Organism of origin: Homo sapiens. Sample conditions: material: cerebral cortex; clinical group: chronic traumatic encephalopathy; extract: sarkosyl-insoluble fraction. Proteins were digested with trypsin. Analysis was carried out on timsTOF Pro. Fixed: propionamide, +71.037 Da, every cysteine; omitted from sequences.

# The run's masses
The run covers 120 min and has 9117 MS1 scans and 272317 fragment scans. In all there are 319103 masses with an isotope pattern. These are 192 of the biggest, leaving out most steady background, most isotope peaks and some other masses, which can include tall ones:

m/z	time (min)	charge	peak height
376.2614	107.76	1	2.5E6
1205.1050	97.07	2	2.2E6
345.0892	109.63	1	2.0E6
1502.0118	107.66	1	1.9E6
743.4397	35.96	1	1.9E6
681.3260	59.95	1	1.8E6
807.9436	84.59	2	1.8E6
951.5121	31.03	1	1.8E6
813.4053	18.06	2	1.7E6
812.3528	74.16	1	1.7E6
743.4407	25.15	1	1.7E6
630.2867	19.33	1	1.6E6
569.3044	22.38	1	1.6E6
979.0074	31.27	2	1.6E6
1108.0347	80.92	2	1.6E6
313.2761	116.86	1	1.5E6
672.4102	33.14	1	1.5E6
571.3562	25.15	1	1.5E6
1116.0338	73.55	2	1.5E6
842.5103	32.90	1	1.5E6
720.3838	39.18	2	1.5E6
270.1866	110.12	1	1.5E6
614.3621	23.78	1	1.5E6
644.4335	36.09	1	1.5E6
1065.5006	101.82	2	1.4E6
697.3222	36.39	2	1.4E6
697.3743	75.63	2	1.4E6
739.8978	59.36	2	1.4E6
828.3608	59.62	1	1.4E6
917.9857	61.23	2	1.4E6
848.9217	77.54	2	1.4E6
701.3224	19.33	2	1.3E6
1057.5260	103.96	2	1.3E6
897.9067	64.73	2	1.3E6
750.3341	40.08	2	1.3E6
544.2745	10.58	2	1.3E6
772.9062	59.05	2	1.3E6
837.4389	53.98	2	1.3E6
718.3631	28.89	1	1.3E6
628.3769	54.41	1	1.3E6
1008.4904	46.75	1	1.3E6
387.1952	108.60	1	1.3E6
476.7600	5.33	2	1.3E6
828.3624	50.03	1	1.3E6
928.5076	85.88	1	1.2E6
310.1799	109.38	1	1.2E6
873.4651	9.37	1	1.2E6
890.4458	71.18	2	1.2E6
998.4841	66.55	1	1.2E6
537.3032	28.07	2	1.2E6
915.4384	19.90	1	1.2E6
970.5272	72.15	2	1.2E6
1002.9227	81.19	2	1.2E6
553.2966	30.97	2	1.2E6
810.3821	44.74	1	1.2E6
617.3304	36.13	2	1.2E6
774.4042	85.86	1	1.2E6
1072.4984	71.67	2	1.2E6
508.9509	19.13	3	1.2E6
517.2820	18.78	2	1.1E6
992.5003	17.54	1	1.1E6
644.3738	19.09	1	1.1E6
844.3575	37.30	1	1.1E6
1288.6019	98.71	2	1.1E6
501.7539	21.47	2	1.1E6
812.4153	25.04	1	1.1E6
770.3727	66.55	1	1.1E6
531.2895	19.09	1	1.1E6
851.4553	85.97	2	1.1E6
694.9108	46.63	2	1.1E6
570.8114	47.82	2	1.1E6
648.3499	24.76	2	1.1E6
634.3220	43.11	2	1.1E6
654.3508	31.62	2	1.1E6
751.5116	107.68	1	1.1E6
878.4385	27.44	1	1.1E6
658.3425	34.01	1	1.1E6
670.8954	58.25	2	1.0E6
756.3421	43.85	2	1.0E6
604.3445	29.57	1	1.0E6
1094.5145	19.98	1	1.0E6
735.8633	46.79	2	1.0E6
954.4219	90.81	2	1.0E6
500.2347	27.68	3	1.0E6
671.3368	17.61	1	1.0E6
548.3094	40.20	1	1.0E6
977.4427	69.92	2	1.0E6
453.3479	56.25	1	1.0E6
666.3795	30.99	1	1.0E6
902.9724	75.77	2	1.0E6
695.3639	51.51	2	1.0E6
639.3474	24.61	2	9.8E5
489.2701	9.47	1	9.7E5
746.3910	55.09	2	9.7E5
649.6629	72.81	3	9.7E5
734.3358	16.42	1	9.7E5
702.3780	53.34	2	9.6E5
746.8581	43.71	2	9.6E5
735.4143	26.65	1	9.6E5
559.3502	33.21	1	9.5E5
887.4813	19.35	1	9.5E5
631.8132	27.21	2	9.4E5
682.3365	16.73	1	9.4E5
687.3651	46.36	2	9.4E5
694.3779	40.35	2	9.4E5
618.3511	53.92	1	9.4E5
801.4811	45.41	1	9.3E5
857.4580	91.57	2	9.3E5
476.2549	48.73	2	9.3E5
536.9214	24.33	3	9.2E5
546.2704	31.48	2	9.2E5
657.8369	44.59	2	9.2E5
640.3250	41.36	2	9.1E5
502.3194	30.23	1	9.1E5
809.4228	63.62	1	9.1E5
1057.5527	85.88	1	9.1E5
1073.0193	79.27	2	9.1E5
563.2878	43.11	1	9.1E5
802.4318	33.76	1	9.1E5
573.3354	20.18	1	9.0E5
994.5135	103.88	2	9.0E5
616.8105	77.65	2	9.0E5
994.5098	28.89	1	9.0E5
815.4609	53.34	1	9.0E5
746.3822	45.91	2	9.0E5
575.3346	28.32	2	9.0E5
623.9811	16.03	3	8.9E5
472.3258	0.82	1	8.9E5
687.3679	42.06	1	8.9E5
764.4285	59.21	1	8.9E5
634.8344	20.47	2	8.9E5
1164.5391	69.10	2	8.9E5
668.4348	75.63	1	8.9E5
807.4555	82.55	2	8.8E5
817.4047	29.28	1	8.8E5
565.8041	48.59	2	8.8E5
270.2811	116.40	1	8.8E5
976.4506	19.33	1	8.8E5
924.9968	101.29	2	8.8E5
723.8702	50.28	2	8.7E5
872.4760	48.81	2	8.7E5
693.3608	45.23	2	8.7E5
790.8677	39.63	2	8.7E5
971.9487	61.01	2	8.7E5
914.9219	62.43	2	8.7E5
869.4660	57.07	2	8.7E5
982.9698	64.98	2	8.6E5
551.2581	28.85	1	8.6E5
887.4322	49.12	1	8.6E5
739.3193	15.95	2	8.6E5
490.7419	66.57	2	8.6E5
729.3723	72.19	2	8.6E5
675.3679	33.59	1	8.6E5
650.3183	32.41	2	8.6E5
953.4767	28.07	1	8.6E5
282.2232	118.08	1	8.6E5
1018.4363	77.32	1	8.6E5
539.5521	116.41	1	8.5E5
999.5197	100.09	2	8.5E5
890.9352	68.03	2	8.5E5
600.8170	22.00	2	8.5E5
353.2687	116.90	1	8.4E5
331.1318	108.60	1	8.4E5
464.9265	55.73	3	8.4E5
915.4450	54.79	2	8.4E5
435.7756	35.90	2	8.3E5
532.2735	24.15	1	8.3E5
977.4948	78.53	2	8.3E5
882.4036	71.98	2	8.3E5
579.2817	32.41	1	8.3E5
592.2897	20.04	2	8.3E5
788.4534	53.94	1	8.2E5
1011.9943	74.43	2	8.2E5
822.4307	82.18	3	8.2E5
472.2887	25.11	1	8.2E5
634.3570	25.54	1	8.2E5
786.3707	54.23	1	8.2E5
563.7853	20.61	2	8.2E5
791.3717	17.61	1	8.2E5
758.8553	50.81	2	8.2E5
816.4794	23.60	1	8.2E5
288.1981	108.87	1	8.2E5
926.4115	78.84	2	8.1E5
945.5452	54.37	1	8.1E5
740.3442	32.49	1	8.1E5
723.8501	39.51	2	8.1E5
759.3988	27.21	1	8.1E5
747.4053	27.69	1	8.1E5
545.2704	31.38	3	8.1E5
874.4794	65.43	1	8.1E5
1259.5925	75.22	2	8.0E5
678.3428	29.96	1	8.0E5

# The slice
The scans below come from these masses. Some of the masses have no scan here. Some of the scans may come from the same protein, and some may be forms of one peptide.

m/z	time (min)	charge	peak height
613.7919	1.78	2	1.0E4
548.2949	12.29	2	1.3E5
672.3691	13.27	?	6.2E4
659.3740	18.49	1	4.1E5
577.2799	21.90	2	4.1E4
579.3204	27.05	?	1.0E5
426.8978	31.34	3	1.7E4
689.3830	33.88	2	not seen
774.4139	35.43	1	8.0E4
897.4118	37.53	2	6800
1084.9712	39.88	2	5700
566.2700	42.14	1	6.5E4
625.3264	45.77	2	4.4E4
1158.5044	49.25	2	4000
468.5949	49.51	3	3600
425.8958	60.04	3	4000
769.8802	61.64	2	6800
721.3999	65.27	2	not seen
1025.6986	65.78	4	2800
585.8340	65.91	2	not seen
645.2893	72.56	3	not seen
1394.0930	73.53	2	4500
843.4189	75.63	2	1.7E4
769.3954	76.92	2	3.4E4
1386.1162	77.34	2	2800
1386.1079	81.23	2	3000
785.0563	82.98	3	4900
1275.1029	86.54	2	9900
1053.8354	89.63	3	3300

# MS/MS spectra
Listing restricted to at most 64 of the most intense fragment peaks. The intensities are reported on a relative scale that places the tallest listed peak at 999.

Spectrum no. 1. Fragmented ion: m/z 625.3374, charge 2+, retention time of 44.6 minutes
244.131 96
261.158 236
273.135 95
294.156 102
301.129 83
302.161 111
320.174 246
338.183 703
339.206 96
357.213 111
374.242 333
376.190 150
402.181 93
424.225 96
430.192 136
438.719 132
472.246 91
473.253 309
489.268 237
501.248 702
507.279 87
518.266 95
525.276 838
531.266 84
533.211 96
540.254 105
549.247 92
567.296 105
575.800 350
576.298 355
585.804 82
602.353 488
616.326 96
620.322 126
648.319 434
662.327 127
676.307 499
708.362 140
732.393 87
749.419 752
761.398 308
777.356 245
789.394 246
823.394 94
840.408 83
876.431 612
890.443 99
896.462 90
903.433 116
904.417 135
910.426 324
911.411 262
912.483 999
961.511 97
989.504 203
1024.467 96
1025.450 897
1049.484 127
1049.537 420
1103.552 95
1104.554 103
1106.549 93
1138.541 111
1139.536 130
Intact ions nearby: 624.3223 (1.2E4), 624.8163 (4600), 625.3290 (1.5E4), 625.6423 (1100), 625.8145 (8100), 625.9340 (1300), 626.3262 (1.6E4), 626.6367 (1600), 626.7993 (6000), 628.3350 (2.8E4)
Peak identities: 261.158 = y2+ +NK | 374.242 = y3+ +L | 489.268 = y4+ +D | 602.353 = y5+ +I | 749.419 = y6+ +F | 912.483 = y7+ +Y | 1049.537 = y8+ +H | 525.276 = y8++ | 575.800 = y9++ +T | 338.183 = b3+ +VTH | 501.248 = b4+ +Y | 648.319 = b5+ +F | 761.398 = b6+ +I | 876.431 = b7+ +D | 438.719 = b7++ | 989.504 = b8+ +L | 1103.552 = b9+ +N | 244.131 = y2-NH3+ | 357.213 = y3-NH3+ | 472.246 = y4-NH3+ | 732.393 = y6-NH3+ | 567.296 = y9-NH3++ | 320.174 = b3-H2O+ | 473.253 = a4+ | 620.322 = a5+ | 961.511 = a8+ | 616.326 = precursor-H2O++ | 273.135 = int(HY-CO) | 301.129 = int(HY) | 376.190 = int(FID) | 402.181 = int(THY) | 424.225 = int(YFI) | 549.247 = int(THYF) | 576.298 = y9++ iso1 | 1104.554 = b9+ iso1
First choice: VTHYFIDLNK
Chance of being right: 99%
Protein: Phytanoyl-CoA hydroxylase-interacting protein (PHYHIP, Q92561)

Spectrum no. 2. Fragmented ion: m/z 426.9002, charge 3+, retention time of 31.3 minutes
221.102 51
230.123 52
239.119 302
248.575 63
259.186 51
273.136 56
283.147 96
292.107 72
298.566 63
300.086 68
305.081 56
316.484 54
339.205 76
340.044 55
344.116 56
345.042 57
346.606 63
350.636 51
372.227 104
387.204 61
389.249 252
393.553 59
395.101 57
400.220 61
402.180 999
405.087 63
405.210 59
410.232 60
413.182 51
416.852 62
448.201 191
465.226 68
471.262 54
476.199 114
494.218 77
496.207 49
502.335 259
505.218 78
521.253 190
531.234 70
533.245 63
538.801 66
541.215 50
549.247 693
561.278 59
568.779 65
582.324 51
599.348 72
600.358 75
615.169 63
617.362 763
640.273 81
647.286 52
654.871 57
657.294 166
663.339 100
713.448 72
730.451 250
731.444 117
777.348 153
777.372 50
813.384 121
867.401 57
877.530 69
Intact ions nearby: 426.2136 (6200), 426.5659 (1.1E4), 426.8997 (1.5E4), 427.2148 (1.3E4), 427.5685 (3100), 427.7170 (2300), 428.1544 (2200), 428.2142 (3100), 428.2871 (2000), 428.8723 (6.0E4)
Peak identities: 389.249 = y3+ +NKK | 502.335 = y4+ +L | 617.362 = y5+ +D | 730.451 = y6+ +I | 877.530 = y7+ +F | 402.180 = b3+ +THY | 549.247 = b4+ +F | 777.348 = b6+ +ID | 372.227 = y3-NH3+ | 599.348 = y5-H2O+ | 221.102 = b2-H2O+ | 531.234 = b4-H2O+ | 521.253 = a4+ | 448.201 = int(HYF)
First choice: THYFIDLNKK
Chance of being right: 99%
Protein: Phytanoyl-CoA hydroxylase-interacting protein (PHYHIP, Q92561) (or a close relative)

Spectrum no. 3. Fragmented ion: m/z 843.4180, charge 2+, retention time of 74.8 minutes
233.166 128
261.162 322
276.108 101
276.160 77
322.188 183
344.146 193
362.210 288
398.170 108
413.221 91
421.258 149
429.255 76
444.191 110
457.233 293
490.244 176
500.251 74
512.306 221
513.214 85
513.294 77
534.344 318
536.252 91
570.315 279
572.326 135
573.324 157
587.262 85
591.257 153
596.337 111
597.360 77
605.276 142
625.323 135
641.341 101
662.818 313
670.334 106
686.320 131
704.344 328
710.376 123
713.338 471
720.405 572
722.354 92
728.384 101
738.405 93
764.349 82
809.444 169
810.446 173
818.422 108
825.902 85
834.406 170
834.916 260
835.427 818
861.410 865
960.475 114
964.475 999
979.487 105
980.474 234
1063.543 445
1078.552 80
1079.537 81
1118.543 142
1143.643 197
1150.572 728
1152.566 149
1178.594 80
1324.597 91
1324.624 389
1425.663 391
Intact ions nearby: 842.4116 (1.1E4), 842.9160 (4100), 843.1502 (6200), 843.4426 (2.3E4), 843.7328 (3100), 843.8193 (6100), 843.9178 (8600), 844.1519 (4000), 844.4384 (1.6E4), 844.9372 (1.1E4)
Peak identities: 322.188 = y2+ +FR | 421.258 = y3+ +V | 534.344 = y4+ +L | 720.405 = y6+ +GE | 835.427 = y7+ +D | 964.475 = y8+ +E | 1063.543 = y9+ +V | 1150.572 = y10+ +S | 1324.624 = y11+ +C | 662.818 = y11++ | 1425.663 = y12+ +T | 713.338 = y12++ | 261.162 = b2+ +FL | 362.210 = b3+ +T | 536.252 = b4+ +C | 722.354 = b6+ +SV | 605.276 = b5-H2O+ | 704.344 = b6-H2O+ | 233.166 = a2+ | 834.406 = precursor-H2O++ | 834.916 = precursor-NH3++ | 344.146 = int(VED)
First choice: FLTCSVEDGELVFR
Chance of being right: 99%
Protein: Phytanoyl-CoA hydroxylase-interacting protein (PHYHIP, Q92561)

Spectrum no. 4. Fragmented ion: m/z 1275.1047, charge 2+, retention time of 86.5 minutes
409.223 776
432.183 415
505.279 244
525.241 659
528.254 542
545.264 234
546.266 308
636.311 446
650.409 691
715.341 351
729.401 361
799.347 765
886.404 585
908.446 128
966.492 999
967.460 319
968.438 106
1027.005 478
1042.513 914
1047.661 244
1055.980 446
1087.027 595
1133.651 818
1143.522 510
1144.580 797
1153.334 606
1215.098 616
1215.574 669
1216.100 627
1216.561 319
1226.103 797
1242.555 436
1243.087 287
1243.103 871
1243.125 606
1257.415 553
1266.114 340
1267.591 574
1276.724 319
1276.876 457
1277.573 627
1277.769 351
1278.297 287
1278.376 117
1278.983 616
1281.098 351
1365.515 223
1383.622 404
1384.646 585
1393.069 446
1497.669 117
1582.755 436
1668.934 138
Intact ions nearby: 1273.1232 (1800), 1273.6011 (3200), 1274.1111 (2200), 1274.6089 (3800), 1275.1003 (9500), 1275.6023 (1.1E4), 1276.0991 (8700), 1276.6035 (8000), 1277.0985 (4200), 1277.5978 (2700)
Peak identities: 409.223 = y3+ +SFR | 799.347 = y6+ +TCD | 1582.755 = y13+ | 432.183 = b3+ +[+42.0106]-M[+15.9949]EL | 545.264 = b4+ +L | 967.460 = b8+ | 715.341 = b6-H2O+ | 1266.114 = precursor-H2O++
First choice: [+42.0106]-M[+15.9949]ELLSTPHSIEINNITCDSFR
Chance of being right: 90%
Protein: Phytanoyl-CoA hydroxylase-interacting protein (PHYHIP, Q92561)

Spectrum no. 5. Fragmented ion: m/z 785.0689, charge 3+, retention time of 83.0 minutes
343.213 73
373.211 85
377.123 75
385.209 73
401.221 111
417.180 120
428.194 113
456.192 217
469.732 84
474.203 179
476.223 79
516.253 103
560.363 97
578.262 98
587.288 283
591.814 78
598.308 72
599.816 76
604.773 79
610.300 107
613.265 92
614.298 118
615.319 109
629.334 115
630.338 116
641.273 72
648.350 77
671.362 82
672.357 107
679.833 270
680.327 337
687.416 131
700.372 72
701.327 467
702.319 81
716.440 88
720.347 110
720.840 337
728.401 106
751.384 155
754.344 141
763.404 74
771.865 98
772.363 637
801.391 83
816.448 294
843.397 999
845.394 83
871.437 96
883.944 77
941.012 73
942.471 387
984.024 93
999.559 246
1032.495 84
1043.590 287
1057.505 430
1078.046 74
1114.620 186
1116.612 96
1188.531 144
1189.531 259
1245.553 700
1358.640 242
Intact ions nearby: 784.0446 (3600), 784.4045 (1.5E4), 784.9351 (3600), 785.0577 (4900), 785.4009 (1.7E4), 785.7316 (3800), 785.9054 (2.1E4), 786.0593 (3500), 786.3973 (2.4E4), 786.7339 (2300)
Peak identities: 801.391 = y7+ | 469.732 = y8++ +H | 720.347 = y13++ | 883.944 = y16++ +LLT | 1078.046 = y19++ +TCL | 751.384 = y20+++ +P | 474.203 = b4+ | 587.288 = b5+ +L | 700.372 = b6+ +L | 456.192 = b4-H2O+
First choice: TPTCLLLTPEGAFHSFGYTAR
Chance of being right: 90%
Protein: Heat shock 70 kDa protein 12B (HSPA12B, Q96MM6)
Another precursor seems to contribute: IVIGMDVAASEFYR, 2+, precursor 785.91. Ions: 614.298 = y4+ | 629.334 = b6+ | 701.327 = y5+ | 728.401 = b7+ | 772.363 = y6+ | 843.397 = y7+ | 942.471 = y8+ | 1057.505 = y9+ | 1245.553 = y11+ | 1358.640 = y12+

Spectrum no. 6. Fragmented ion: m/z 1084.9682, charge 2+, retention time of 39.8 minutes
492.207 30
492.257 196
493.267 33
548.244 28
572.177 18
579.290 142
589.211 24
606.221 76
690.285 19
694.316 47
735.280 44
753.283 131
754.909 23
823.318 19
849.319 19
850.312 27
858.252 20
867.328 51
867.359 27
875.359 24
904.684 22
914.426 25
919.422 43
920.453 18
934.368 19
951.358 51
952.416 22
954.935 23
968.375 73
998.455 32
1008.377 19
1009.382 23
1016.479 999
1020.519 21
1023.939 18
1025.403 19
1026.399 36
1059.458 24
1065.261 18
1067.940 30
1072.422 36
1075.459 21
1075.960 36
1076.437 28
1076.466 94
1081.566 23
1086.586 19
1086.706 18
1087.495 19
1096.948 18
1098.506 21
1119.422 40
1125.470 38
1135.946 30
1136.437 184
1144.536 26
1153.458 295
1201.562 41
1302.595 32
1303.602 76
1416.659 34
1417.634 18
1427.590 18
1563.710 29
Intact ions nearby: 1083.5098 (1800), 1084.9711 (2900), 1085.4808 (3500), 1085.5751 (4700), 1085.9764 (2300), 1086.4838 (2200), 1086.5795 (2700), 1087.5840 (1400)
Peak identities: 492.257 = y4+ | 579.290 = y5+ +S | 694.316 = y6+ +D | 919.422 = y8+ +PQ | 1016.479 = y9+ +P | 1144.536 = y10+ +Q | 1201.562 = y11+ +G | 1302.595 = y12+ +T | 1416.659 = y13+ +N | 1563.710 = y14+ +F | 606.221 = b5+ | 753.283 = b6+ +F | 867.328 = b7+ +N | 968.375 = b8+ +T | 1025.403 = b9+ +G | 1153.458 = b10+ +Q | 998.455 = y9-H2O+ | 735.280 = b6-H2O+ | 849.319 = b7-H2O+ | 850.312 = b7-NH3+ | 951.358 = b8-NH3+ | 1008.377 = b9-NH3+ | 1136.437 = b10-NH3+ | 1075.960 = precursor-H2O++ | 1076.466 = precursor-NH3++ | 492.207 = int(NTEF) | 1009.382 = b9-NH3+ iso1
First choice: SCNTEFNTGQPPQDSPYGR
Chance of being right: 99%
Protein: Phytanoyl-CoA hydroxylase-interacting protein (PHYHIP, Q92561)

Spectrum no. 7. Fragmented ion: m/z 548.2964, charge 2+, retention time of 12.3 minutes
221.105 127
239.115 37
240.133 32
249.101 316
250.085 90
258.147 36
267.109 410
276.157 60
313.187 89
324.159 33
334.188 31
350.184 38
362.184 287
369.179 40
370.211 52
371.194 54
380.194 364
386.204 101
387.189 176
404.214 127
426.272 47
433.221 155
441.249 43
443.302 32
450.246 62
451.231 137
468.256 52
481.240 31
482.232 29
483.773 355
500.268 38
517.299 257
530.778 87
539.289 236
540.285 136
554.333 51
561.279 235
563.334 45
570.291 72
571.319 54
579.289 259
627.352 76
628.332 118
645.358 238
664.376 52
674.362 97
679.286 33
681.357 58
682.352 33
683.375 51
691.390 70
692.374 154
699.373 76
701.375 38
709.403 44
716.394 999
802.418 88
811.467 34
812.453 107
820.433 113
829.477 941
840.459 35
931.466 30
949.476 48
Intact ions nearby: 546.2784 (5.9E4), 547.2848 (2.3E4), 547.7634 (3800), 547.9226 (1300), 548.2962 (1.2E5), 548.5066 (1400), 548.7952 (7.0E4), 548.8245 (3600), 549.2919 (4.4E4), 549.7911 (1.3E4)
Peak identities: 276.157 = y2+ +EK | 404.214 = y3+ +Q | 517.299 = y4+ +L | 645.358 = y5+ +Q | 716.394 = y6+ +A | 829.477 = y7+ +L | 483.773 = y8++ +H | 267.109 = b2+ +EH | 380.194 = b3+ +L | 451.231 = b4+ +A | 579.289 = b5+ +Q | 692.374 = b6+ +L | 820.433 = b7+ +Q | 949.476 = b8+ +E | 258.147 = y2-H2O+ | 386.204 = y3-H2O+ | 387.189 = y3-NH3+ | 500.268 = y4-NH3+ | 627.352 = y5-H2O+ | 628.332 = y5-NH3+ | 699.373 = y6-NH3+ | 350.184 = y6-NH3++ | 811.467 = y7-H2O+ | 812.453 = y7-NH3+ | 249.101 = b2-H2O+ | 362.184 = b3-H2O+ | 433.221 = b4-H2O+ | 561.279 = b5-H2O+ | 674.362 = b6-H2O+ | 802.418 = b7-H2O+ | 931.466 = b8-H2O+ | 239.115 = a2+ | 664.376 = a6+ | 539.289 = precursor-H2O++ | 313.187 = int(LAQ) | 370.211 = int(QLQ) | 371.194 = int(LQE) | 426.272 = int(LAQL) | 441.249 = int(AQLQ) | 450.246 = int(HLAQ)
First choice: EHLAQLQEK
Chance of being right: 99%
Protein: Phytanoyl-CoA hydroxylase-interacting protein (PHYHIP, Q92561)

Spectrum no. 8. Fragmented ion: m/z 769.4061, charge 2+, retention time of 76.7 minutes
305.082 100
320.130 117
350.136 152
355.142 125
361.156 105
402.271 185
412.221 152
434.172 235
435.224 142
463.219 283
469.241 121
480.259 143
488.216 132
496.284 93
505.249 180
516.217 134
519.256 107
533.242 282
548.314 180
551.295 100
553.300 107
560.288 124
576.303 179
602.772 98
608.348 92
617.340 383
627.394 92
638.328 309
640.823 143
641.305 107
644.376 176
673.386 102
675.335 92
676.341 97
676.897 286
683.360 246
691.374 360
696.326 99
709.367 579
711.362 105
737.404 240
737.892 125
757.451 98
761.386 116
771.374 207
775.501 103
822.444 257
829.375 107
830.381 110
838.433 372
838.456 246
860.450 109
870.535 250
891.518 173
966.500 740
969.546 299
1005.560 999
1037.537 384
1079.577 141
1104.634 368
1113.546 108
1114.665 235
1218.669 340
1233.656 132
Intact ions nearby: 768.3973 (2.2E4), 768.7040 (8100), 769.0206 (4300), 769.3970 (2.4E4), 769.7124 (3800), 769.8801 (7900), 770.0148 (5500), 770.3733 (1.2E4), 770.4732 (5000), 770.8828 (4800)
Peak identities: 402.271 = y4+ | 775.501 = y7+ +LFL | 1005.560 = y9+ +N[+0.9840]D | 1104.634 = y10+ +V | 1218.669 = y11+ +N | 683.360 = y12++ +M[+15.9949] | 320.130 = b3+ +TAM[+15.9949] | 434.172 = b4+ +N | 533.242 = b5+ +V | 469.241 = b5-CH4SO+ | 516.217 = b5-NH3+ | 505.249 = a5+ | 737.404 = precursor-CH4SO++ | 361.156 = int(M[+15.9949]NV)
First choice: TAM[+15.9949]NVN[+0.9840]DLFLAIAK
Chance of being right: 45%
Protein: Ras-related protein Rab-5B (RAB5B, P61020), if the peptide is right

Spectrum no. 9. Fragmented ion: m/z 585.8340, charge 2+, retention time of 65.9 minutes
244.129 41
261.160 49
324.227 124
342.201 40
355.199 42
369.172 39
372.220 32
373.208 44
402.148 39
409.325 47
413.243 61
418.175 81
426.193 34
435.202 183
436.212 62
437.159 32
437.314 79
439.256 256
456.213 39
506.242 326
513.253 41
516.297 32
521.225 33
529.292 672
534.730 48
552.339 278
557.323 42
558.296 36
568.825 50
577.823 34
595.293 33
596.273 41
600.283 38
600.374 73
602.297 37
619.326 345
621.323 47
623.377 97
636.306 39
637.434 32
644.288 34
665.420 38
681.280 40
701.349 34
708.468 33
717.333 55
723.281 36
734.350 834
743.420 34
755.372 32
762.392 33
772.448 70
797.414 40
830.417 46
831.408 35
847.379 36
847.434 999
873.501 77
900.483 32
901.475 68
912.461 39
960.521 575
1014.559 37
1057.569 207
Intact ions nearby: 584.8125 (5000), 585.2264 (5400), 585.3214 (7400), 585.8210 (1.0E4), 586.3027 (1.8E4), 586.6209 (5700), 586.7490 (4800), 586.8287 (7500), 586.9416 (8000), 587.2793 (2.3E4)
Peak identities: 261.160 = y2+ +NK | 435.202 = y3+ +C | 506.242 = y4+ +A | 619.326 = y5+ +I | 734.350 = y6+ +D | 847.434 = y7+ +L | 960.521 = y8+ +L | 1057.569 = y9+ +P | 529.292 = y9++ | 324.227 = b3+ +LPL | 437.314 = b4+ +L | 552.339 = b5+ +D | 665.420 = b6+ +I | 244.129 = y2-NH3+ | 418.175 = y3-NH3+ | 602.297 = y5-NH3+ | 717.333 = y6-NH3+ | 830.417 = y7-NH3+ | 342.201 = int(LLD) | 413.243 = int(LDIA) | 439.256 = int(PLLD) | 623.377 = int(PLLDIA)
First choice: LPLLDIACNK
Chance of being right: 99%
Protein: Phytanoyl-CoA hydroxylase-interacting protein (PHYHIP, Q92561)

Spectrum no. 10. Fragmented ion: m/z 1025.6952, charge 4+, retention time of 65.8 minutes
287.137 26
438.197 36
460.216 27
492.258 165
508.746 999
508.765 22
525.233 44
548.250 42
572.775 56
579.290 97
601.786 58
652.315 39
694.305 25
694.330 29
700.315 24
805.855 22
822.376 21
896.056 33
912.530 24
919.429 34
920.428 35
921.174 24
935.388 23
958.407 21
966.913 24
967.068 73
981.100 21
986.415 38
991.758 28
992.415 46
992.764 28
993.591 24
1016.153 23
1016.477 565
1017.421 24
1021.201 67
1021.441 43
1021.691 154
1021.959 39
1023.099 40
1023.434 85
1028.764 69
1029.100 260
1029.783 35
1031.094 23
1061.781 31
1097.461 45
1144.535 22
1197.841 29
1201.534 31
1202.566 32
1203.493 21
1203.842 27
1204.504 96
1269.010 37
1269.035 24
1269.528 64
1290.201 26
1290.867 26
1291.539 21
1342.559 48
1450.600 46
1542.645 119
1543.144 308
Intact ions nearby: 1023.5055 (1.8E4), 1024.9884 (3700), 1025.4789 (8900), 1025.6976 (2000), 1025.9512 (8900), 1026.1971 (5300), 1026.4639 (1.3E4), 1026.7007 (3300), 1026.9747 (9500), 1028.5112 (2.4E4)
Relative to scan 6, this peptide measures about 1930.83 Da heavier. The peaks in common include scan 6's y4+, y5+, y6+, y8+, y9+ and y10+.
Peak identities: 492.258 = y4+ | 579.290 = y5+ +S | 694.305 = y6+ +D | 822.376 = y7+ +Q | 919.429 = y8+ +P | 460.216 = y8++ | 1016.477 = y9+ +P | 508.746 = y9++ | 1144.535 = y10+ +Q | 572.775 = y10++ | 1204.504 = b23++ | 1269.035 = b24++ +E | 1342.559 = b25++ +F | 967.068 = b27+++ +NT | 1542.645 = b29++ +GQ | 1028.764 = b29+++ | 1203.493 = b34+++ | 1290.201 = b36+++ +PY | 700.315 = y13-NH3++ | 1021.201 = precursor-H2O++++ | 1021.441 = precursor-NH3++++ | 287.137 = int(TGQ) | 438.197 = int(PPQD) | 525.233 = int(PPQDS) | 920.428 = y8+ iso1 | 1021.691 = precursor-NH3++++ iso1 | 1269.528 = b24++ iso1 | 1543.144 = b29++ iso1
First choice: DNSGSHGSPTSGM[+15.9949]LHGVFFSCNTEFNTGQPPQDSPYGR
Chance of being right: 90%
Protein: Phytanoyl-CoA hydroxylase-interacting protein (PHYHIP, Q92561)

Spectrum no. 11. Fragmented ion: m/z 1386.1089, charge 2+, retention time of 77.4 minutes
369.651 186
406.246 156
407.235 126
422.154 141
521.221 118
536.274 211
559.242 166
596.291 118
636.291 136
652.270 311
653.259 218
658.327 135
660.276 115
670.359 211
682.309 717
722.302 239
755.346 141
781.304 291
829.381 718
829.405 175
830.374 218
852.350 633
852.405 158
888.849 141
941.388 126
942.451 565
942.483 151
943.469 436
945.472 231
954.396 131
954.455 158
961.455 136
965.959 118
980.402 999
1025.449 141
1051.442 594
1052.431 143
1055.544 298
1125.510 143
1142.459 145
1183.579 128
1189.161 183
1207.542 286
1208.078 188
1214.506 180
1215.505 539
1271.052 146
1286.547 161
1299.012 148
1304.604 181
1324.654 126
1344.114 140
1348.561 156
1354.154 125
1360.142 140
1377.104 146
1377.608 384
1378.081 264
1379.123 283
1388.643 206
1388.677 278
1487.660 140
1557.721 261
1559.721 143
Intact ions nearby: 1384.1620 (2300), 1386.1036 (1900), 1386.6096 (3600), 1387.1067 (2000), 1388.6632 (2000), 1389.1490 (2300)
Peak identities: 682.309 = y6+ | 829.381 = y7+ +F | 942.451 = y8+ +L | 1055.544 = y9+ +L | 1557.721 = y14+ | 1271.052 = y22++ | 652.270 = b5+ | 781.304 = b6+ +E | 852.350 = b7+ +A | 980.402 = b8+ +Q | 1051.442 = b9+ +A | 1214.506 = b10+ +Y | 1377.104 = precursor-H2O++ | 1377.608 = precursor-NH3++ | 422.154 = int(EYE) | 521.221 = int(VEYE)
First choice: MVEYEEAQAYADDNSLLFM[+15.9949]ETSAK
Chance of being right: 90%
Protein: Ras-related protein Rab-5B (RAB5B, P61020)

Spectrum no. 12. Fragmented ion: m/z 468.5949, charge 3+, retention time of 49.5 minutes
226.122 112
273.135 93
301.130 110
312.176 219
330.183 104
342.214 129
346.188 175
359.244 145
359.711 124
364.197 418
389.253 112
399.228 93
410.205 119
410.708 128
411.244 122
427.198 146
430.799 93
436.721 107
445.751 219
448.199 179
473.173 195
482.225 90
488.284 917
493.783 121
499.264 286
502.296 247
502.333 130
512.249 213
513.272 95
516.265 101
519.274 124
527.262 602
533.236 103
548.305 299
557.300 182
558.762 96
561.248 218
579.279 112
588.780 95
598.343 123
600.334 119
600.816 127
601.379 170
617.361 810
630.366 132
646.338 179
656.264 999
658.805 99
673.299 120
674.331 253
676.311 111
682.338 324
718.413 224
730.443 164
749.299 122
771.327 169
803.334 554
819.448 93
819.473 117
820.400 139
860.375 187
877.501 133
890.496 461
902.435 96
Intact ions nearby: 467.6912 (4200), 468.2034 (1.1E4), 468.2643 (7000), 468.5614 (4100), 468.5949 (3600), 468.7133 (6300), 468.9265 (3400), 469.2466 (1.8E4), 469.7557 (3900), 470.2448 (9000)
Relative to scan 2, this peptide measures about 125.08 Da heavier. Shared peaks include that scan's y3+, y4+, y5+ and y6+. Moved by the same mass: that scan's b3+ to 527.262 (b4+ here), b4+ to 674.331 (b5+ here), b6+ to 902.435 (b7+ here).
Peak identities: 389.253 = y3+ +NKK | 502.333 = y4+ +L | 617.361 = y5+ +D | 730.443 = y6+ +I | 877.501 = y7+ +F | 364.197 = b3+ +[+26.0157]-VTH | 527.262 = b4+ +Y | 674.331 = b5+ +F | 902.435 = b7+ +ID | 600.334 = y5-NH3+ | 346.188 = b3-H2O+ | 499.264 = b8-H2O++ | 646.338 = a5+ | 448.199 = int(HYF)
First choice: [+26.0157]-VTHYFIDLNKK
Chance of being right: 85%
Protein: Phytanoyl-CoA hydroxylase-interacting protein (PHYHIP, Q92561)

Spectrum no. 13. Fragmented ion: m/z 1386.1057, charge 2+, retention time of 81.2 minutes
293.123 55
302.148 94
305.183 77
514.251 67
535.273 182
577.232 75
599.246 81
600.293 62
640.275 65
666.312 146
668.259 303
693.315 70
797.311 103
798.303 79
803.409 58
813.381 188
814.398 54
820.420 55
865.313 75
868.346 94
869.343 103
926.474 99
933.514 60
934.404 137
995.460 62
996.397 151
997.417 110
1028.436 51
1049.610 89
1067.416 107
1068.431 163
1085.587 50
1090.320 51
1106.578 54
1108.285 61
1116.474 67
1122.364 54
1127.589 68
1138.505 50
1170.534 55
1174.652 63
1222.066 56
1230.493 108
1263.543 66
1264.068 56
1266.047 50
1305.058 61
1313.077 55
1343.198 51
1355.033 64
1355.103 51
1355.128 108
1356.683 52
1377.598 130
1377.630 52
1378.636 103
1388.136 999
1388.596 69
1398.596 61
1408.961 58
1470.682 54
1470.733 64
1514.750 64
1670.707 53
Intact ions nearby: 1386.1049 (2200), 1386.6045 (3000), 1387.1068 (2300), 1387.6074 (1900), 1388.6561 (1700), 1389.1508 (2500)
Peak identities: 305.183 = y3+ +SAK | 535.273 = y5+ +ET | 666.312 = y6+ +M | 813.381 = y7+ +F | 926.474 = y8+ +L | 1470.682 = y13+ | 668.259 = b5+ | 797.311 = b6+ +E | 868.346 = b7+ +A | 996.397 = b8+ +Q | 1230.493 = b10+ +AY | 1377.598 = precursor-NH3++ | 869.343 = b7+ iso1
First choice: M[+15.9949]VEYEEAQAYADDNSLLFMETSAK
Chance of being right: 99%
Protein: Ras-related protein Rab-5B (RAB5B, P61020)

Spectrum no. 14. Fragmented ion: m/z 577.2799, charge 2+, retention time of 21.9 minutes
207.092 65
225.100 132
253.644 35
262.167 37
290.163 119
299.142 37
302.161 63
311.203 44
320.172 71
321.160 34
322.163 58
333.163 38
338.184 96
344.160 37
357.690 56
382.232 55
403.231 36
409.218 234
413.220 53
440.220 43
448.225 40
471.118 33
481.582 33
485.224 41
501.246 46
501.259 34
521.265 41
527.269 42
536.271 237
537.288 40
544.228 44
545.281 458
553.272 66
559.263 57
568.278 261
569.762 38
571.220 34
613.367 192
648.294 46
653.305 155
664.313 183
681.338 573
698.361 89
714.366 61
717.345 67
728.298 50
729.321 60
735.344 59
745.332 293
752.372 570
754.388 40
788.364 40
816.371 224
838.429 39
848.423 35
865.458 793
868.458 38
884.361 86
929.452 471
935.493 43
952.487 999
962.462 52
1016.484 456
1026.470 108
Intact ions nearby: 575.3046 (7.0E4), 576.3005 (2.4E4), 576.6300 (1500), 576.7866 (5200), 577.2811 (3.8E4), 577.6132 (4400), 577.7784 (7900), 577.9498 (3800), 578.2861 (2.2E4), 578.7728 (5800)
Peak identities: 501.246 = y3+ +YYR | 745.332 = y5+ +PM[+15.9949] | 929.452 = y7+ +LA | 1016.484 = y8+ +S | 225.100 = b2+ +HS | 338.184 = b3+ +L | 409.218 = b4+ +A | 253.644 = b5++ +P | 653.305 = b6+ +M[+15.9949] | 816.371 = b7+ +Y | 321.160 = y2-NH3+ | 681.338 = y5-CH4SO+ | 728.298 = y5-NH3+ | 752.372 = y6-CH4SO+ | 865.458 = y7-CH4SO+ | 952.487 = y8-CH4SO+ | 207.092 = b2-H2O+ | 320.172 = b3-H2O+ | 545.281 = precursor-CH4SO++ | 568.278 = precursor-H2O++ | 571.220 = int(PM[+15.9949]YY)
First choice: HSLAPM[+15.9949]YYR
Chance of being right: 85%
Other possibilities: HSLAP[+15.9949]MYYR (10%)
The fragments leave the site open.
Protein: Ras-related protein Rab-5B (RAB5B, P61020) (or a close relative)

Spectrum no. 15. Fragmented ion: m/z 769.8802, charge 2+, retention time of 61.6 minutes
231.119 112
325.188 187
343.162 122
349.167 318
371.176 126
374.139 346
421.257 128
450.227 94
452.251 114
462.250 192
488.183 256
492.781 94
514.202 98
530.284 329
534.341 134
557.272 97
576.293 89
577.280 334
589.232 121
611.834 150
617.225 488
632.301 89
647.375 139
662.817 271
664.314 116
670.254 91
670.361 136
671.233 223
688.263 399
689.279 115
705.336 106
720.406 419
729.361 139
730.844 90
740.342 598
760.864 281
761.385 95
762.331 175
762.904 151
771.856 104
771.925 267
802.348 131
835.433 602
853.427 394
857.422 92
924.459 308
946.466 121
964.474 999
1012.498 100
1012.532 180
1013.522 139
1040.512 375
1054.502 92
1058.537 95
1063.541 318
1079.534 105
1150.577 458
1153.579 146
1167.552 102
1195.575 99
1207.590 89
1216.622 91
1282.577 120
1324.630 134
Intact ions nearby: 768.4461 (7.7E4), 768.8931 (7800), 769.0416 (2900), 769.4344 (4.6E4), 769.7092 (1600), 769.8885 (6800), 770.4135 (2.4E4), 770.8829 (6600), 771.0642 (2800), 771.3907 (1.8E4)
Relative to scan 3, this peptide measures about 147.08 Da lighter. Recurring here: that scan's y4+, y6+, y7+, y8+, y9+, y10+, y11+ and y11++.
Peak identities: 421.257 = y3+ +VFR | 534.341 = y4+ +L | 720.406 = y6+ +GE | 835.433 = y7+ +D | 964.474 = y8+ +E | 1063.541 = y9+ +V | 1150.577 = y10+ +S | 1324.630 = y11+ +C | 662.817 = y11++ | 946.466 = y8-H2O+ | 371.176 = b3-H2O+ | 557.272 = b5-H2O+
First choice: LTCSVEDGELVFR
Chance of being right: 99%
Protein: Phytanoyl-CoA hydroxylase-interacting protein (PHYHIP, Q92561)

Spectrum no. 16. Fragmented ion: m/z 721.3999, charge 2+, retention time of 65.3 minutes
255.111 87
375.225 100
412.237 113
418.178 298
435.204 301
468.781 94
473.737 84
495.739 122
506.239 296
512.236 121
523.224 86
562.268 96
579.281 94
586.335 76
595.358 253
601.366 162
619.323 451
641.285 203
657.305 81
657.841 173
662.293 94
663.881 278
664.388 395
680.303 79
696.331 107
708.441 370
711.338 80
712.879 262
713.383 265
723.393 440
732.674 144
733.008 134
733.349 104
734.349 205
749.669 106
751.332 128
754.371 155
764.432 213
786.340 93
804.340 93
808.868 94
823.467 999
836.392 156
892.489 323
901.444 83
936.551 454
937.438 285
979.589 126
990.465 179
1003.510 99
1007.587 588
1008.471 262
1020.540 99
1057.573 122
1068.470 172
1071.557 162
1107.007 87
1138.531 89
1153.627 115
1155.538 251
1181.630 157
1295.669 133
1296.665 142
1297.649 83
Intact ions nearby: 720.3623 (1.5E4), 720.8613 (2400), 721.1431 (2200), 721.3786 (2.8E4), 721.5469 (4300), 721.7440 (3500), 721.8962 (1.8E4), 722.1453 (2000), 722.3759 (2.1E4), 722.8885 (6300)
Relative to scan 9, this peptide measures about 271.13 Da heavier. Recurring here: scan 9's y3+, y4+, y5+, y6+ and y9+. Moved by the same mass: that scan's b3+ to 595.358 (b5+ here), b4+ to 708.441 (b6+ here), b5+ to 823.467 (b7+ here), b6+ to 936.551 (b8+ here).
Peak identities: 435.204 = y3+ +CNK | 506.239 = y4+ +A | 619.323 = y5+ +I | 734.349 = y6+ +D | 1057.573 = y9+ +PLL | 663.881 = y11++ +RL | 595.358 = b5+ | 708.441 = b6+ +L | 823.467 = b7+ +D | 412.237 = b7++ | 936.551 = b8+ +I | 468.781 = b8++ | 1007.587 = b9+ +A | 1181.630 = b10+ +C | 1295.669 = b11+ +N | 418.178 = y3-NH3+ | 1153.627 = y10-NH3+ | 255.111 = b2-NH3+ | 979.589 = a9+ | 712.879 = precursor-NH3++ | 664.388 = y11++ iso1 | 713.383 = precursor-NH3++ iso1 | 1296.665 = b11+ iso1
First choice: DRLPLLDIACNK
Chance of being right: 99%
Protein: Phytanoyl-CoA hydroxylase-interacting protein (PHYHIP, Q92561)

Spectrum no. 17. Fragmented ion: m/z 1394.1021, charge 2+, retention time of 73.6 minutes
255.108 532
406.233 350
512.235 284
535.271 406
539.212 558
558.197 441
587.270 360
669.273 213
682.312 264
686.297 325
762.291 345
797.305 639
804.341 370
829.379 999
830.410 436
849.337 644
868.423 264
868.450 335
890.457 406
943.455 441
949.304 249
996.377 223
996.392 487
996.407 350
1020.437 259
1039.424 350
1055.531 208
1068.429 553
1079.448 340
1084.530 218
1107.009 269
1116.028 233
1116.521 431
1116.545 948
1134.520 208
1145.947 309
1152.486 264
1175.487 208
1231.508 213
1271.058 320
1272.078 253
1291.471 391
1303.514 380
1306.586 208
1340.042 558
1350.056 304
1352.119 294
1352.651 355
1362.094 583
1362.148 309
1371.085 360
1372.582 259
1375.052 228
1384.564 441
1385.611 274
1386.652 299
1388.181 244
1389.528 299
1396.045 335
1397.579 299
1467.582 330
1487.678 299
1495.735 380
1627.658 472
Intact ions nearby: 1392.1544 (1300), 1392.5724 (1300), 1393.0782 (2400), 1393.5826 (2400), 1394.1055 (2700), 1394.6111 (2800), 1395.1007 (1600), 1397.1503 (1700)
Against scan 11, the neutral mass is about 15.99 Da heavier. Shared peaks include that scan's y6+, y7+, y9+ and y22++. Shifted by that mass: scan 11's b6+ to 797.305, b8+ to 996.392.
Peak identities: 406.233 = y4+ | 535.271 = y5+ +E | 682.312 = y6+ +M[+15.9949] | 829.379 = y7+ +F | 1055.531 = y9+ +LL | 1271.058 = y22++ | 539.212 = b4+ | 797.305 = b6+ +EE | 996.392 = b8+ +AQ | 804.341 = b7-CH4SO+ | 1385.611 = precursor-NH3++
First choice: M[+15.9949]VEYEEAQAYADDNSLLFM[+15.9949]ETSAK
Chance of being right: 90%
Protein: Ras-related protein Rab-5B (RAB5B, P61020)

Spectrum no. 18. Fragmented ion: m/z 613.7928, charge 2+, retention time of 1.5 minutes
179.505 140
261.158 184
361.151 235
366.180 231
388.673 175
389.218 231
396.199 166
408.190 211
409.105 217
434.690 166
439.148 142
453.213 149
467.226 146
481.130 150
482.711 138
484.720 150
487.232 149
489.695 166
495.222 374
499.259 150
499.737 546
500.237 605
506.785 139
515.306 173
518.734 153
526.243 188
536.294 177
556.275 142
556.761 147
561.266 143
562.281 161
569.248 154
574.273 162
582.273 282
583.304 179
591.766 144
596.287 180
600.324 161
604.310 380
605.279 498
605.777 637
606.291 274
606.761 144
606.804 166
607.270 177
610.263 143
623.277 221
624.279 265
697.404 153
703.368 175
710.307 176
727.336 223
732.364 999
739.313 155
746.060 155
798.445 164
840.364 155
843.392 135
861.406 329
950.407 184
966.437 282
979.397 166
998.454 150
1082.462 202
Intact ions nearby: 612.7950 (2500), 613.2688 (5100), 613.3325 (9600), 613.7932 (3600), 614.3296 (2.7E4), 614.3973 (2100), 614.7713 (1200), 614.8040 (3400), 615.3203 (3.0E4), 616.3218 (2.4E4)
Peak identities: 261.158 = y2+ +NK | 389.218 = y3+ +Q | 604.310 = y5+ +SQ | 732.364 = y6+ +Q | 861.406 = y7+ +E | 998.454 = y8+ +H | 499.737 = y8++ | 556.275 = y9++ +L | 366.180 = b3+ +DLH | 495.222 = b4+ +E | 623.277 = b5+ +Q | 710.307 = b6+ +S | 966.437 = b8+ +QQ | 500.237 = y4-NH3+ | 843.392 = y7-H2O+ | 467.226 = a4+ | 605.279 = precursor-NH3++ | 605.777 = precursor-NH3++ iso1
First choice: DLHEQSQQNK
Chance of being right: 99%
Protein: Ras-related protein Rab-5B (RAB5B, P61020)

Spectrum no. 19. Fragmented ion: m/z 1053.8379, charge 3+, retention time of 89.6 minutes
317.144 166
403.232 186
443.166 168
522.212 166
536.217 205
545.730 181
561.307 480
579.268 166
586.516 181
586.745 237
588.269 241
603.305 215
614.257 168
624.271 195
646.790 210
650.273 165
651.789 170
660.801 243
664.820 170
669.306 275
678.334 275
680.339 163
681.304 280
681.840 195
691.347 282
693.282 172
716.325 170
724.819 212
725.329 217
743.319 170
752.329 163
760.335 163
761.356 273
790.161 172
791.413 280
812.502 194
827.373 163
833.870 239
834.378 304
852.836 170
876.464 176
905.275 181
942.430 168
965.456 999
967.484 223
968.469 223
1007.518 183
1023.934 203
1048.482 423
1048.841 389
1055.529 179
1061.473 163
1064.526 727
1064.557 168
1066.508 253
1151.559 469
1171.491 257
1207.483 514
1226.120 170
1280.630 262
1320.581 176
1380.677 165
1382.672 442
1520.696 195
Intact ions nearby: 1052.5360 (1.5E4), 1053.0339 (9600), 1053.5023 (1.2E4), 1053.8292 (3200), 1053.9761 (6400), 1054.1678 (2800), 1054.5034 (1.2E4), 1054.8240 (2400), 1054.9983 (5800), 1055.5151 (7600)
Peak identities: 678.334 = y6+ | 791.413 = y7+ +L | 965.456 = y8+ +C | 1064.526 = y9+ +V | 1151.559 = y10+ +S | 1380.677 = y12+ +TQ | 1207.483 = b10+ | 1320.581 = b11+ +I | 660.801 = b11++ | 724.819 = b13++ +GA | 760.335 = b14++ +A | 833.870 = b15++ +F | 1048.482 = b19++ | 681.840 = y12-H2O++ | 651.789 = b11-H2O++ | 716.325 = b13-NH3++ | 317.144 = int(TQS) | 403.232 = int(AAFL) | 834.378 = b15++ iso1
First choice: GQFHEYQESTIGAAFLTQSVCLDDTTVK
Chance of being right: 90%
Protein: Ras-related protein Rab-5B (RAB5B, P61020)

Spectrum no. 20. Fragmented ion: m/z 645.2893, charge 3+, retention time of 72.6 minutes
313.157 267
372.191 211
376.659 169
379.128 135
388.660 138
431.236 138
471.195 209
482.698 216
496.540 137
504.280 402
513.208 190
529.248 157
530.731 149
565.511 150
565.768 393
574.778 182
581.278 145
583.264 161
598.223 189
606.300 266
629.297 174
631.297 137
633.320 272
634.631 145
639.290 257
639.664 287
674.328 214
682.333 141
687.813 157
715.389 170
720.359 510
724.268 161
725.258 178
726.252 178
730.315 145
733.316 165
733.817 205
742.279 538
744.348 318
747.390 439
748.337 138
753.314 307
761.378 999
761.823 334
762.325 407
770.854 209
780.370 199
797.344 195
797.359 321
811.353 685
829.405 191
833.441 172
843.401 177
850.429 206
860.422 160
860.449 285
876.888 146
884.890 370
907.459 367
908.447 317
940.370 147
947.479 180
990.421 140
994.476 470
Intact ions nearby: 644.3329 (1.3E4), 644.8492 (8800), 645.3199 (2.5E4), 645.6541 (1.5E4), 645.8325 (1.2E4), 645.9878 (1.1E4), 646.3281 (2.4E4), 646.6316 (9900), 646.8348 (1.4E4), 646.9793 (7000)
Peak identities: 313.157 = y2+ +FF | 606.300 = y5+ +HGV | 850.429 = y7+ +ML | 907.459 = y8+ +G | 994.476 = y9+ +S | 598.223 = b6+ | 742.279 = b8+ +GS | 940.370 = b10+ +PT | 733.316 = b15++ | 761.823 = b16++ +G | 811.353 = b17++ +V | 884.890 = b18++ +F | 631.297 = y12-H2O++ | 724.268 = b8-H2O+ | 725.258 = b8-NH3+ | 753.314 = b16-NH3++ | 639.290 = precursor-H2O+++ | 733.817 = b15++ iso1 | 762.325 = b16++ iso1
First choice: DNSGSHGSPTSGMLHGVFF
Chance of being right: 99%
Protein: Phytanoyl-CoA hydroxylase-interacting protein (PHYHIP, Q92561)

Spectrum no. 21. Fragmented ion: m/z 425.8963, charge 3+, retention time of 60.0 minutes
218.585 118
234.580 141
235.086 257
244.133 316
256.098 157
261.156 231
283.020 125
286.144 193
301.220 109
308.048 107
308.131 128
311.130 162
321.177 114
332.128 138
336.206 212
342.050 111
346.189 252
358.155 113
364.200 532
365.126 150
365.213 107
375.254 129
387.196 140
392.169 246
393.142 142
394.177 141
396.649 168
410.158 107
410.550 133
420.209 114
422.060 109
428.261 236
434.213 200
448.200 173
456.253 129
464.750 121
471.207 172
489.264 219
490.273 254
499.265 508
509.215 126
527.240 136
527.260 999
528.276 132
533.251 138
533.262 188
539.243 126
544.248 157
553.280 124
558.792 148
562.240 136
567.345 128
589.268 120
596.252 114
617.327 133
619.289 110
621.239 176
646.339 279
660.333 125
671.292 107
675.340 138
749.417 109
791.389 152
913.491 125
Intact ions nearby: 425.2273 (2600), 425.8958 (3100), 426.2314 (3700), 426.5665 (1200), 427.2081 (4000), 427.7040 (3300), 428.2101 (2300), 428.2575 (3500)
Peak identities: 261.156 = y2+ +NK | 489.264 = y4+ +DL | 749.417 = y6+ +FI | 364.200 = b3+ +[+26.0157]-VTH | 527.260 = b4+ +Y | 244.133 = y2-NH3+ | 346.189 = b3-H2O+ | 499.265 = b8-H2O++ | 336.206 = a3+ | 448.200 = int(HYF)
First choice: [+26.0157]-VTHYFIDLNK
Chance of being right: 30%
Protein: Phytanoyl-CoA hydroxylase-interacting protein (PHYHIP, Q92561), if the peptide is right

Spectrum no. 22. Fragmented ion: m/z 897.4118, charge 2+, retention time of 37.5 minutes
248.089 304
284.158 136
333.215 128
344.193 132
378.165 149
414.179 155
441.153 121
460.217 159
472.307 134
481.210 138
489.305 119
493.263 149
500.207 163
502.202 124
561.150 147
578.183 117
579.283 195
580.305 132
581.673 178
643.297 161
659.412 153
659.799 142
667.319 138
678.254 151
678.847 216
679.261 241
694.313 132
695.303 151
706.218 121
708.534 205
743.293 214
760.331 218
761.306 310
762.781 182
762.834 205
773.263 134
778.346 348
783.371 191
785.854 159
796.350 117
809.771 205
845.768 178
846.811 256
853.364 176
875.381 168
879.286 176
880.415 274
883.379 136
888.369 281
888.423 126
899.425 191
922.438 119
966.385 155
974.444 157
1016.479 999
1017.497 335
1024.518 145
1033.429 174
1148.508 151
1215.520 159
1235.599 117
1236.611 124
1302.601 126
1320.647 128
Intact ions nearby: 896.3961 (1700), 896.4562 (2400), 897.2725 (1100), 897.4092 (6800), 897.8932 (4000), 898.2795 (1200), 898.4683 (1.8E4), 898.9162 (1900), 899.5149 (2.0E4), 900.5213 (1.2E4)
Relative to scan 6, the neutral mass is about 375.11 Da lighter. Shared peaks include scan 6's y5+, y6+, y9+ and y12+. Shifted by that mass: that scan's b6+ to 378.165 (b3+ here), b10+ to 778.346 (b7+ here).
Peak identities: 579.283 = y5+ | 694.313 = y6+ +D | 460.217 = y8++ +PQ | 1016.479 = y9+ +P | 1302.601 = y12+ +TGQ | 378.165 = b3+ +TEF | 778.346 = b7+ | 875.381 = b8+ +P | 1215.520 = b11+ +PQD | 643.297 = y12-NH3++ | 760.331 = b7-H2O+ | 761.306 = b7-NH3+
First choice: TEFNTGQPPQDSPYGR
Chance of being right: 80%
Protein: Phytanoyl-CoA hydroxylase-interacting protein (PHYHIP, Q92561), if the peptide is right

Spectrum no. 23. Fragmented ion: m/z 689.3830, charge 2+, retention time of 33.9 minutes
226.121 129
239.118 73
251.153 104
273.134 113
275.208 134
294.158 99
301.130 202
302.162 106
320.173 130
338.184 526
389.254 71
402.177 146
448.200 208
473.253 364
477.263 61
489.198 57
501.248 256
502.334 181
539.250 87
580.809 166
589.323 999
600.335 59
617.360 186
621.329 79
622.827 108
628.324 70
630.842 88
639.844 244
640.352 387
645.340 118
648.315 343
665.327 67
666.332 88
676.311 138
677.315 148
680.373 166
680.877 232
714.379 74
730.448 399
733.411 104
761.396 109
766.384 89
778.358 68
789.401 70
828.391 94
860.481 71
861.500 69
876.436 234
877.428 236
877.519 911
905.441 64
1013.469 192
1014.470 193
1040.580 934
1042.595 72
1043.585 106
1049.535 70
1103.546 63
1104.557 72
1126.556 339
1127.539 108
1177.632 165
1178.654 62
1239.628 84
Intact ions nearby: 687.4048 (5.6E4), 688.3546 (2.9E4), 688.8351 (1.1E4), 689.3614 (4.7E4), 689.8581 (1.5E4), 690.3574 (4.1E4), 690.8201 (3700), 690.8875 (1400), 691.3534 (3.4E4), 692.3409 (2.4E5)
Relative to scan 12, this peptide measures about 26.01 Da lighter. Shared peaks include that scan's y3+, y4+, y5+, y6+ and y7+. Moved by the same mass: that scan's b3+ to 338.184, b4+ to 501.248, b5+ to 648.315, b7+ to 876.436.
Peak identities: 275.208 = y2+ +KK | 389.254 = y3+ +N | 502.334 = y4+ +L | 617.360 = y5+ +D | 730.448 = y6+ +I | 877.519 = y7+ +F | 1040.580 = y8+ +Y | 1177.632 = y9+ +H | 589.323 = y9++ | 639.844 = y10++ +T | 338.184 = b3+ +VTH | 501.248 = b4+ +Y | 648.315 = b5+ +F | 761.396 = b6+ +I | 876.436 = b7+ +D | 1103.546 = b9+ +LN | 600.335 = y5-NH3+ | 860.481 = y7-NH3+ | 580.809 = y9-NH3++ | 630.842 = y10-H2O++ | 320.173 = b3-H2O+ | 473.253 = a4+ | 680.373 = precursor-H2O++ | 680.877 = precursor-NH3++ | 273.134 = int(HY-CO) | 301.130 = int(HY) | 402.177 = int(THY) | 448.200 = int(HYF) | 539.250 = int(YFID) | 1104.557 = b9+ iso1
First choice: VTHYFIDLNKK
Chance of being right: 99%
Protein: Phytanoyl-CoA hydroxylase-interacting protein (PHYHIP, Q92561)

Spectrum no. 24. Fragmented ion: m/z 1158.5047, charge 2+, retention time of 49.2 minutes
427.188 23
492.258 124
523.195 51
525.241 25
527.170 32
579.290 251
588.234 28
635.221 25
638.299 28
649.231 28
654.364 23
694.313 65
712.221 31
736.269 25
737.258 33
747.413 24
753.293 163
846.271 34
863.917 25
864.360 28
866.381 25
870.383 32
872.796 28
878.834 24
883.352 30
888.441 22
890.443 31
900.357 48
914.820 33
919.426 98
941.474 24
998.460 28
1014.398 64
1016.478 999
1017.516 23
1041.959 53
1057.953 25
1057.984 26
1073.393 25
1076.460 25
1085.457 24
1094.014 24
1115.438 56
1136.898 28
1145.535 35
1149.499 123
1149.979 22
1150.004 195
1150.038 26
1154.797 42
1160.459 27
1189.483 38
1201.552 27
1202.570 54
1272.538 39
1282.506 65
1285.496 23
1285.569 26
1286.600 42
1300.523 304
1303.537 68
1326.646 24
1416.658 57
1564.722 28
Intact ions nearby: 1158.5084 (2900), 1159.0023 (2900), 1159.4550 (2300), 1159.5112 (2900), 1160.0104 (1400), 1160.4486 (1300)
Against scan 6, the neutral mass is about 147.07 Da heavier. Recurring here: scan 6's y4+, y5+, y6+, y8+, y9+, y11+ and y13+. Shifted by that mass: that scan's b5+ to 753.293 (b6+ here), b6+ to 900.357 (b7+ here), b7+ to 1014.398 (b8+ here), b8+ to 1115.438 (b9+ here), b10+ to 1300.523 (b11+ here).
Peak identities: 492.258 = y4+ | 579.290 = y5+ +S | 694.313 = y6+ +D | 919.426 = y8+ +PQ | 1016.478 = y9+ +P | 1201.552 = y11+ +GQ | 1416.658 = y13+ +NT | 523.195 = b4+ | 753.293 = b6+ +TE | 900.357 = b7+ +F | 1014.398 = b8+ +N | 1115.438 = b9+ +T | 1300.523 = b11+ +GQ | 998.460 = y9-H2O+ | 1285.569 = y12-NH3+ | 1076.460 = y19-NH3++ | 736.269 = b6-NH3+ | 1282.506 = b11-H2O+ | 1272.538 = a11+ | 1149.499 = precursor-H2O++ | 1149.979 = precursor-NH3++ | 1150.004 = precursor-H2O++ iso1
First choice: FSCNTEFNTGQPPQDSPYGR
Chance of being right: 99%
Protein: Phytanoyl-CoA hydroxylase-interacting protein (PHYHIP, Q92561)

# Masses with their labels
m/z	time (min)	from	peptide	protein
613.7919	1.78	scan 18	DLHEQSQQNK	RAB5B
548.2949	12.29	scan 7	EHLAQLQEK	PHYHIP
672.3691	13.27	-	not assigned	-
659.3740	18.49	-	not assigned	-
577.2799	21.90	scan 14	HSLAPM[+15.9949]YYR (site uncertain)	RAB5B (or a close relative)
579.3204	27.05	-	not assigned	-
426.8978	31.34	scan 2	THYFIDLNKK	PHYHIP (or a close relative)
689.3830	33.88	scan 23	VTHYFIDLNKK	PHYHIP
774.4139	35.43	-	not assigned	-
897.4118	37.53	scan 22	TEFNTGQPPQDSPYGR (uncertain)	PHYHIP, if the peptide is right
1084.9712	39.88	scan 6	SCNTEFNTGQPPQDSPYGR	PHYHIP
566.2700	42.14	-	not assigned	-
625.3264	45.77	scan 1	VTHYFIDLNK	PHYHIP
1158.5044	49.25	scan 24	FSCNTEFNTGQPPQDSPYGR	PHYHIP
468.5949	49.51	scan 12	[+26.0157]-VTHYFIDLNKK	PHYHIP
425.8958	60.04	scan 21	[+26.0157]-VTHYFIDLNK (only a guess)	PHYHIP, if the peptide is right
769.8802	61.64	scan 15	LTCSVEDGELVFR	PHYHIP
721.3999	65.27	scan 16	DRLPLLDIACNK	PHYHIP
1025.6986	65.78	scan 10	DNSGSHGSPTSGM[+15.9949]LHGVFFSCNTEFNTGQPPQDSPYGR	PHYHIP
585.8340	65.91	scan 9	LPLLDIACNK	PHYHIP
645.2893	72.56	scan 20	DNSGSHGSPTSGMLHGVFF	PHYHIP
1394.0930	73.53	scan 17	M[+15.9949]VEYEEAQAYADDNSLLFM[+15.9949]ETSAK	RAB5B
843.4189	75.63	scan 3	FLTCSVEDGELVFR	PHYHIP
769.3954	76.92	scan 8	TAM[+15.9949]NVN[+0.9840]DLFLAIAK (only a guess)	RAB5B, if the peptide is right
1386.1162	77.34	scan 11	MVEYEEAQAYADDNSLLFM[+15.9949]ETSAK	RAB5B
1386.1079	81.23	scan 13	M[+15.9949]VEYEEAQAYADDNSLLFMETSAK	RAB5B
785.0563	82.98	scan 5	TPTCLLLTPEGAFHSFGYTAR	HSPA12B
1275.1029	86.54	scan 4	[+42.0106]-M[+15.9949]ELLSTPHSIEINNITCDSFR	PHYHIP
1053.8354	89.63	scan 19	GQFHEYQESTIGAAFLTQSVCLDDTTVK	RAB5B

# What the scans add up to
- Scans 1, 2, 3, 4, 6, 7, 9, 10, 12, 15, 16, 20, 23 and 24: 13 peptides of Phytanoyl-CoA hydroxylase-interacting protein (PHYHIP, Q92561). These scans cover residues 1-21, 34-44, 118-126, 166-203 and 252-277 of its 330 residues. 1 of the peptides could also come from a close relative. Scans 21 and 22 may belong here too.
- Scans 11, 13, 14, 17, 18 and 19: 4 peptides of Ras-related protein Rab-5B (RAB5B, P61020). These scans cover residues 43-70, 83-91, 142-165 and 200-209 of its 215 residues. 1 of the peptides could also come from a close relative. Scan 8 may belong here too.